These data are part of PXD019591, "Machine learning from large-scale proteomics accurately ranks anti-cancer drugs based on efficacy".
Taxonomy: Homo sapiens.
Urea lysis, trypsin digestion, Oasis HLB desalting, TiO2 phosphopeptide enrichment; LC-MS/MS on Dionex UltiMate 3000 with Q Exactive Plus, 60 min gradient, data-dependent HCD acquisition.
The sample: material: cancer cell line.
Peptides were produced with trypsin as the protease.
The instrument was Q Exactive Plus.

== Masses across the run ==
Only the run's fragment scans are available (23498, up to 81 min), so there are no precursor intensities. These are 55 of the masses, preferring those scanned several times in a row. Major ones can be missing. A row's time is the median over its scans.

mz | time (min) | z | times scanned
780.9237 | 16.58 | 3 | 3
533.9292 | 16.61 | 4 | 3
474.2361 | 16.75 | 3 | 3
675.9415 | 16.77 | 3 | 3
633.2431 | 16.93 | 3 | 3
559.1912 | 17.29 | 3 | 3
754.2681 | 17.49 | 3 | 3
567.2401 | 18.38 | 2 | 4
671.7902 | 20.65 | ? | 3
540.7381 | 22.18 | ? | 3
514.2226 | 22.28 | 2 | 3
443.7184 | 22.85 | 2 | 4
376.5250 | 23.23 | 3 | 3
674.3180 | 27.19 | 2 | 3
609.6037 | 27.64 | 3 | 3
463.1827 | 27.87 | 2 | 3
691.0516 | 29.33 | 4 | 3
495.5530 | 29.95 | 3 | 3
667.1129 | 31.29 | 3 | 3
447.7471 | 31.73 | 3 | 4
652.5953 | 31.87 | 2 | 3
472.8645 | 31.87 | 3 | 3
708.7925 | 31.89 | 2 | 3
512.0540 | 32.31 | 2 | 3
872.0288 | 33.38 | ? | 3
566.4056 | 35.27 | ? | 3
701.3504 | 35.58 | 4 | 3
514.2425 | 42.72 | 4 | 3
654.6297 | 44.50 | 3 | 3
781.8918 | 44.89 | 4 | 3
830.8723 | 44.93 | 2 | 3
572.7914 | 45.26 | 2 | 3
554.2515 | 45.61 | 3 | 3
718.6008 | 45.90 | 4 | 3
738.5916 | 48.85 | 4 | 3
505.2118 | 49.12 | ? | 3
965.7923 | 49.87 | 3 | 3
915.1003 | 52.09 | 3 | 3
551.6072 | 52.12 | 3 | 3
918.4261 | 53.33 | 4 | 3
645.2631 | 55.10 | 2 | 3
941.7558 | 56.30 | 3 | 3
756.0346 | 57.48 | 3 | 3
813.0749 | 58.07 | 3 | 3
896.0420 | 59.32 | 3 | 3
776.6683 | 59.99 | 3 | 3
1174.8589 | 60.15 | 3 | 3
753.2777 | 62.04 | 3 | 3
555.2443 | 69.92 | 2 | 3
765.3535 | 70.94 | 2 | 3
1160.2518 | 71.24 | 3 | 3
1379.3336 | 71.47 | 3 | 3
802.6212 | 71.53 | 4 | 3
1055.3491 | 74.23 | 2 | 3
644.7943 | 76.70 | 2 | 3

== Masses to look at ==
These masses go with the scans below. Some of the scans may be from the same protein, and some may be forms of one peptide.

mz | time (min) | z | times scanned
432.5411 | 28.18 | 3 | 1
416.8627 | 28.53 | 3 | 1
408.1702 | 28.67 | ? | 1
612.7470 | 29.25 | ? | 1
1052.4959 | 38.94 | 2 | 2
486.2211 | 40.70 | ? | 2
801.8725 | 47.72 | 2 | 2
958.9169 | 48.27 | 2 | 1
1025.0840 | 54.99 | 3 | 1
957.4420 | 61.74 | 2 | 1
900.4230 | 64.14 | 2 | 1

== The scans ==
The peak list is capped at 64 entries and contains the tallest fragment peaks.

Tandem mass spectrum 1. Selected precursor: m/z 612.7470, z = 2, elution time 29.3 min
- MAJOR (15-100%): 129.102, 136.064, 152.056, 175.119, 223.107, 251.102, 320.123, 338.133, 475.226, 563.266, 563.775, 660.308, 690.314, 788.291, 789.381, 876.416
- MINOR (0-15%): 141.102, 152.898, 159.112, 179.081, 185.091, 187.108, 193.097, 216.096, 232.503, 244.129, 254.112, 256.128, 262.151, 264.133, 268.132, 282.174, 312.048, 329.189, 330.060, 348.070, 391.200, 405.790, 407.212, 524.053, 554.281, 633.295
Candidate: SYSVGASGSS(+79.97)SR
Posterior probability: 50%
Alternative assignments: SYSVGASGS(+79.97)SSR - 30%; SYSVGAS(+79.97)GSSSR - 10%; SYSVGASGSSS(+79.97)R - 5%
From: Cleavage and polyadenylation specificity factor subunit 7 (CPSF7, Q8N684)
Peak labels, assuming the first: internal-SV-CO 159.112 | y_1 175.119 | internal-SV 187.108 | internal-GAS 216.096 | a_2 223.107 | internal-SVG 244.129 | b_2 251.102 | y_2 262.151 | b_3-H2O 320.123 | b_3 338.133 | y_5-H3PO4 475.226 | y_7-H3PO4 633.295 | y_8-H3PO4 690.314 | y_8 788.291 | y_9-H3PO4 789.381 | y_10-H3PO4 876.416

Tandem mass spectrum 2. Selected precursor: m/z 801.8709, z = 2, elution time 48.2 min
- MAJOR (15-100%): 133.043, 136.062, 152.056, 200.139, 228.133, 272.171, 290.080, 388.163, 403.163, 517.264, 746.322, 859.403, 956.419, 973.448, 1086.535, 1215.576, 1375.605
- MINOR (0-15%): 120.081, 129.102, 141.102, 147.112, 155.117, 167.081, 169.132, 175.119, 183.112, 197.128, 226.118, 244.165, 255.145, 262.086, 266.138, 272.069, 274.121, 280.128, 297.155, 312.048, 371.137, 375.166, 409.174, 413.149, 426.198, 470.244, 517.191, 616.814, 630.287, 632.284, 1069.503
Candidate: NLC(+57.02)EININDNMPR
Posterior probability: 99%
From: WD repeat-containing protein 91 (WDR91, A4D1P6)
Peak labels: immonium C(cam) 133.043 | y_1 175.119 | a_2 200.139 | b_2 228.133 | y_2-NH3 255.145 | internal-C(+57.02)E-CO 262.086 | internal-C(+57.02)E-H2O 272.069 | y_2 272.171 | internal-LC(+57.02) 274.121 | internal-C(+57.02)E 290.080 | b_3-NH3 371.137 | b_3 388.163 | internal-LC(+57.02)E 403.163 | b_5 630.287 | y_5 632.284 | y_6 746.322 | y_7 859.403 | y_8-NH3 956.419 | y_8 973.448 | y_9-NH3 1069.503 | y_9 1086.535 | y_10 1215.576 | y_11 1375.605

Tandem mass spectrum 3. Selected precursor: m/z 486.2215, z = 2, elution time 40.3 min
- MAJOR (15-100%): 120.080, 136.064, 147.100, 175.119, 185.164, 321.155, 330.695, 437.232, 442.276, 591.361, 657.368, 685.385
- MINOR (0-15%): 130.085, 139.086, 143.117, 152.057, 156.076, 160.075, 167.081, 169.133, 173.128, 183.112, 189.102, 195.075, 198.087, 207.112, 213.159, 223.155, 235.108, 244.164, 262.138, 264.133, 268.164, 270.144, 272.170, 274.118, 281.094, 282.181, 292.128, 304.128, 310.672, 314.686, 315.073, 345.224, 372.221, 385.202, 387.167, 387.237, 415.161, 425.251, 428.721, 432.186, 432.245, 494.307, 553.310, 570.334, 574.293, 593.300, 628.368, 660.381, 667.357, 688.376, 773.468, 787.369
Candidate: S(+79.97)FSQPGLR
Posterior probability: 98%
From: TBC1 domain family member 1 (TBC1D1, Q86TI0)
Peak labels: immonium F 120.080 | y_1 175.119 | internal-PGL 268.164 | b_3-H3PO4 304.128 | b_2 315.073 | y_3 345.224 | y_4-NH3 425.251 | b_4-H3PO4 432.186 | precursor-H3PO4++ 437.232 | y_4 442.276 | y_5-NH3 553.310 | y_5 570.334 | y_6 657.368

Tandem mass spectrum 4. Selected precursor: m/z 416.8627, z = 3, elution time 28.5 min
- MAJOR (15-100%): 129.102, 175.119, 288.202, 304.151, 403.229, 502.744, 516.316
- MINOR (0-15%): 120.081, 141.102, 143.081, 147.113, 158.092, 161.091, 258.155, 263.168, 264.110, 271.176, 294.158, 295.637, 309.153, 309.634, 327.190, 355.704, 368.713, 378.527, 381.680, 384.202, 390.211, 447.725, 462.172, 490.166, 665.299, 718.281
Candidate: KQDS(+79.97)GHLDLR
Posterior probability: 99%
From: N(6)-adenosine-methyltransferase catalytic subunit METTL3 (METTL3, Q86U44)
Peak labels: b_2-H2O++ 120.081 | y_1-NH3 158.092 | y_1 175.119 | y_2-NH3 271.176 | y_2 288.202 | y_5++ 327.190 | y_6++ 355.704 | precursor-H3PO4+++ 384.202 | y_7-H3PO4++ 390.211 | y_3 403.229 | y_8-H3PO4++ 447.725 | y_4 516.316

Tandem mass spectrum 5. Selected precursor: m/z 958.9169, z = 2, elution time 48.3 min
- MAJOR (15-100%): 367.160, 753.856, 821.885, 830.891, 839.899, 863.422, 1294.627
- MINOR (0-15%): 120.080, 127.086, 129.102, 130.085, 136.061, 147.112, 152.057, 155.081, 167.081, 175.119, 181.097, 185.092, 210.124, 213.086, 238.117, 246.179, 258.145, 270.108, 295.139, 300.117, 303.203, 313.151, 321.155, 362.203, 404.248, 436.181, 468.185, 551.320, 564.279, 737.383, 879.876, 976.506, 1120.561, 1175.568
Candidate: GTPGPDSSGSLGS(+79.97)GEFTGVK
Posterior probability: 98%
From: Epidermal growth factor receptor substrate 15-like 1 (EPS15L1, Q9UBC2)
Peak labels: immonium F 120.080 | internal-PG-CO 127.086 | y_1-H2O 129.102 | y_1-NH3 130.085 | y_1 147.112 | internal-PG 155.081 | internal-PD-CO 185.092 | internal-PD 213.086 | b_3-H2O 238.117 | y_2 246.179 | internal-GSL 258.145 | internal-GPD 270.108 | b_4-H2O 295.139 | internal-PDS 300.117 | y_3 303.203 | b_4 313.151 | internal-PGPD 367.160 | y_4 404.248 | y_5 551.320 | y_7 737.383 | y_16-H3PO4++ 753.856 | y_18-H3PO4++ 830.891 | y_9-H3PO4 863.422 | y_18++ 879.876 | y_10-H3PO4 976.506 | y_12-H3PO4 1120.561 | y_14-H3PO4 1294.627

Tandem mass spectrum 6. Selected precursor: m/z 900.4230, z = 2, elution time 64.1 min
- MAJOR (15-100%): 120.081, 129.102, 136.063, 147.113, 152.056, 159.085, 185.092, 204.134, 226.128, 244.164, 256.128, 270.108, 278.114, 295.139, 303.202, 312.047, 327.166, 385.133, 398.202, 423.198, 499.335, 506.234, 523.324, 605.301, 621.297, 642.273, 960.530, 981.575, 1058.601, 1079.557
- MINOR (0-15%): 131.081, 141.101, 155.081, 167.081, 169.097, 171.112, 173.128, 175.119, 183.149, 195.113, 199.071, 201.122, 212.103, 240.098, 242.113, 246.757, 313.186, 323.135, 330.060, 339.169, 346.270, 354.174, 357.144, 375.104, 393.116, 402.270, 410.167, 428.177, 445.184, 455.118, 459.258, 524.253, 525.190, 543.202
Candidate: S(+79.97)PQQTVPYVVPLS(+79.97)PK
Posterior probability: 98%
From: Sex comb on midleg-like protein 2 (SCML2, Q9UQR0)
Peak labels: y_1-H2O 129.102 | y_1 147.113 | b_2-H3PO4 167.081 | y_2 244.164 | b_3-H3PO4 295.139 | y_3-H3PO4 313.186 | internal-PQQ 354.174 | b_3-H2O 375.104 | b_3 393.116 | b_4-H3PO4 423.198 | internal-VPYV 459.258 | y_4-H2O 506.234 | y_5-H3PO4 523.324 | y_4 524.253 | y_5 621.297 | y_9-H3PO4 981.575 | y_9 1079.557

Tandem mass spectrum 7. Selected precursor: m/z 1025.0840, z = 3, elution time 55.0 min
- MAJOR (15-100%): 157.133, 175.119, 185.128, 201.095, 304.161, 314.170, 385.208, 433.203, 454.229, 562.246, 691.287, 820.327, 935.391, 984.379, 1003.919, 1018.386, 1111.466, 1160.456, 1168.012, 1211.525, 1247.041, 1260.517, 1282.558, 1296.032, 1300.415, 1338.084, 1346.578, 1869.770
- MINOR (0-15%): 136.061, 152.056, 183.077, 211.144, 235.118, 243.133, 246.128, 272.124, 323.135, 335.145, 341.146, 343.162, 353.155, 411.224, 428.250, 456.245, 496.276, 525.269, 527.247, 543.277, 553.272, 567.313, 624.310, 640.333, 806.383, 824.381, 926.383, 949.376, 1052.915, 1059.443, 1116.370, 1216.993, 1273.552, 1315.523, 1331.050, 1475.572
Candidate: ALEAASLSQHPPSLC(+57.02)IS(+79.97)DS(+79.97)EEEEEER
Posterior probability: 98%
From: Ribosomal RNA-processing protein 8 (RRP8, O43159)
Peak labels: a_2 157.133 | y_1 175.119 | b_2 185.128 | internal-HP 235.118 | internal-LE 243.133 | internal-EAA 272.124 | y_2 304.161 | b_3 314.170 | internal-SQH-H2O 335.145 | internal-SQH 353.155 | b_4 385.208 | a_5 428.250 | y_3 433.203 | b_5 456.245 | b_6-H2O 525.269 | b_6 543.277 | y_4 562.246 | y_5 691.287 | y_6 820.327 | y_7 949.376 | y_16-H3PO4++ 984.379 | y_8-H3PO4 1018.386 | y_17-H3PO4++ 1052.915 | y_8 1116.370 | y_19-H3PO4++ 1160.456 | y_20-H3PO4++ 1216.993 | y_21-H3PO4++ 1260.517 | y_22-H3PO4++ 1296.032 | y_10-H3PO4 1300.415

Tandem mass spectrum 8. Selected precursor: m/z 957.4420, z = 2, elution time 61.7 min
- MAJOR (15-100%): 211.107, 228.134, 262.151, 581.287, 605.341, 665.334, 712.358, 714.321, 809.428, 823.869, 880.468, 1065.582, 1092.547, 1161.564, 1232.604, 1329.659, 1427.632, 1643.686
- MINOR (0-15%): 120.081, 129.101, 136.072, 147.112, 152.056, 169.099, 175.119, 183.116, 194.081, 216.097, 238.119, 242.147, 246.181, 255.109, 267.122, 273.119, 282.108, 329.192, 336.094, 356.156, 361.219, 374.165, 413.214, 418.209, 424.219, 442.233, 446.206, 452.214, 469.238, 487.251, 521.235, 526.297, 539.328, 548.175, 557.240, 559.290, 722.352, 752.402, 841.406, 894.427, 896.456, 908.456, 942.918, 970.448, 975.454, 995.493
Candidate: LTGTNPAS(+79.97)PDAGFPFVSR
Posterior probability: 99%
From: MAX gene-associated protein (MGA, Q8IWI9)
Peak labels: immonium F 120.081 | internal-PA 169.099 | y_1 175.119 | internal-TN 216.097 | internal-GTN-H2O 255.109 | y_2 262.151 | internal-GTN 273.119 | internal-PAS(+79.97) 336.094 | y_3 361.219 | internal-TGTN 374.165 | b_5-H2O 469.238 | b_5 487.251 | internal-PAS(+79.97)PD 548.175 | y_11-H3PO4++ 581.287 | y_5 605.341 | y_13-H3PO4++ 665.334 | y_13++ 714.321 | y_14-H3PO4++ 722.352 | y_6 752.402 | y_7 809.428 | y_8 880.468 | precursor-H3PO4++ 908.456 | y_9 995.493 | y_10 1092.547 | y_11-H3PO4 1161.564 | y_12-H3PO4 1232.604 | y_13-H3PO4 1329.659 | y_13 1427.632

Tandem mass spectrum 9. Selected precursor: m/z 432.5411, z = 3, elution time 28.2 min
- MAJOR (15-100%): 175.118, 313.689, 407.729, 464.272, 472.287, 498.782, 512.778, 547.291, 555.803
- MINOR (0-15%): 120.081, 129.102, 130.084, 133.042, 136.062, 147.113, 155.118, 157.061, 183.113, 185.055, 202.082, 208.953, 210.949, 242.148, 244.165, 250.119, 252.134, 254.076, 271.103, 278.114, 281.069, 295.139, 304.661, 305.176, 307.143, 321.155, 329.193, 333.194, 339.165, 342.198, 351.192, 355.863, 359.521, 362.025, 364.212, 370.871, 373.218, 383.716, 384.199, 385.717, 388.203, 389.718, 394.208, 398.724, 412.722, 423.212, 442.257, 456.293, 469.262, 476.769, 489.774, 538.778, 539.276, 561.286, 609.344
Candidate: SNS(+79.97)LSTPRPTR
Posterior probability: 99%
From: Centrosomal protein of 170 kDa protein B (CEP170B, Q9Y4F5)
Peak labels: y_1 175.118 | b_2-NH3 185.055 | b_2 202.082 | b_3-H3PO4 271.103 | y_5-NH3++ 305.176 | y_5++ 313.689 | y_6++ 364.212 | y_3 373.218 | y_7-H2O++ 398.724 | y_7++ 407.729 | y_8++ 464.272 | y_9-H3PO4++ 498.782 | y_10-H3PO4++ 555.803 | y_5-NH3 609.344

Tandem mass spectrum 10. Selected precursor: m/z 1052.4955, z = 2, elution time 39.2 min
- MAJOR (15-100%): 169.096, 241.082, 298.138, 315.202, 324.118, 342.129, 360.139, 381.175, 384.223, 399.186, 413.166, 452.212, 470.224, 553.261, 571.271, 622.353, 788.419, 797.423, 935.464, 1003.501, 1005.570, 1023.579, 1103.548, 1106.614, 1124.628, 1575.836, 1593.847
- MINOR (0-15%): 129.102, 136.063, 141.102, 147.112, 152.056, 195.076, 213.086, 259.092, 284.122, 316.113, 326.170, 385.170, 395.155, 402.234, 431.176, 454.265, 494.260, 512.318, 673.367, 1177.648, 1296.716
Candidate: (+42.01)-SETAPAETATPAPVEKS(+79.97)PAK
Posterior probability: 99%
From: Histone H1.5 (H1-5, P16401)
Peak labels: y_1-H2O 129.102 | internal-AP-CO 141.102 | y_1 147.112 | internal-AP 169.096 | b_2-H2O 241.082 | b_2 259.092 | internal-PAE 298.138 | y_3 315.202 | internal-PVE 326.170 | b_3-H2O 342.129 | b_3 360.139 | y_4-H3PO4 384.223 | internal-ETAP 399.186 | b_4-H2O 413.166 | b_4 431.176 | internal-PVEK 454.265 | internal-PAETA 470.224 | internal-PAPVE 494.260 | y_5-H3PO4 512.318 | internal-PAETAT 571.271 | internal-PAPVEK 622.353 | y_16-H3PO4++ 788.419 | y_8 935.464 | precursor-H3PO4++ 1003.501 | y_10-H3PO4 1005.570 | y_10 1103.548 | y_11-H3PO4 1106.614 | y_12-H3PO4 1177.648 | y_16-H3PO4 1575.836

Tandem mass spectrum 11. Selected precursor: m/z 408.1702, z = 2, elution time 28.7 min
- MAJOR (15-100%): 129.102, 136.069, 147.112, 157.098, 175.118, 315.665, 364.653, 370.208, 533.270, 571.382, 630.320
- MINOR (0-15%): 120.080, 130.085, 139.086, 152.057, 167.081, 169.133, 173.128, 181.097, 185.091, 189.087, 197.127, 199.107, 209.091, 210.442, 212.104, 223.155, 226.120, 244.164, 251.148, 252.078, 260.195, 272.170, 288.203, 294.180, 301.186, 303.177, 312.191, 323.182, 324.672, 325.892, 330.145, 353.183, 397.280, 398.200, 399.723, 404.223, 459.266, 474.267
Candidate: SPYS(+79.97)GPK
Posterior probability: 95%
From: RNA-binding protein 39 (RBM39, Q14498)
Peak labels: y_1-H2O 129.102 | y_1-NH3 130.085 | y_1 147.112 | a_2 157.098 | b_2-H2O 167.081 | b_2 185.091 | y_2 244.164 | y_3 301.186 | y_6-H3PO4++ 315.665 | b_3-H2O 330.145 | y_6++ 364.653 | y_4-H3PO4 370.208 | y_5-H3PO4 533.270 | y_6-H3PO4 630.320

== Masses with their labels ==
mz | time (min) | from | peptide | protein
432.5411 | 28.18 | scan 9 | SNS(+79.97)LSTPRPTR | CEP170B
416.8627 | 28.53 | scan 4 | KQDS(+79.97)GHLDLR | METTL3
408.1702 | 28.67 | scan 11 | SPYS(+79.97)GPK | RBM39
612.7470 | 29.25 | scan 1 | SYSVGASGSS(+79.97)SR (site uncertain) | CPSF7
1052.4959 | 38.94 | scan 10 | (+42.01)-SETAPAETATPAPVEKS(+79.97)PAK | H1-5
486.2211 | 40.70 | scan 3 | S(+79.97)FSQPGLR | TBC1D1
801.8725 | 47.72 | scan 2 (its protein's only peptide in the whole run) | NLC(+57.02)EININDNMPR | WDR91 (rests on one peptide)
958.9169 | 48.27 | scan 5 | GTPGPDSSGSLGS(+79.97)GEFTGVK | EPS15L1
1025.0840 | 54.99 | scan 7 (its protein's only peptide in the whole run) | ALEAASLSQHPPSLC(+57.02)IS(+79.97)DS(+79.97)EEEEEER | RRP8 (rests on one peptide)
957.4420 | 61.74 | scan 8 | LTGTNPAS(+79.97)PDAGFPFVSR | MGA
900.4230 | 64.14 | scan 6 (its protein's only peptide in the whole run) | S(+79.97)PQQTVPYVVPLS(+79.97)PK | SCML2 (rests on one peptide)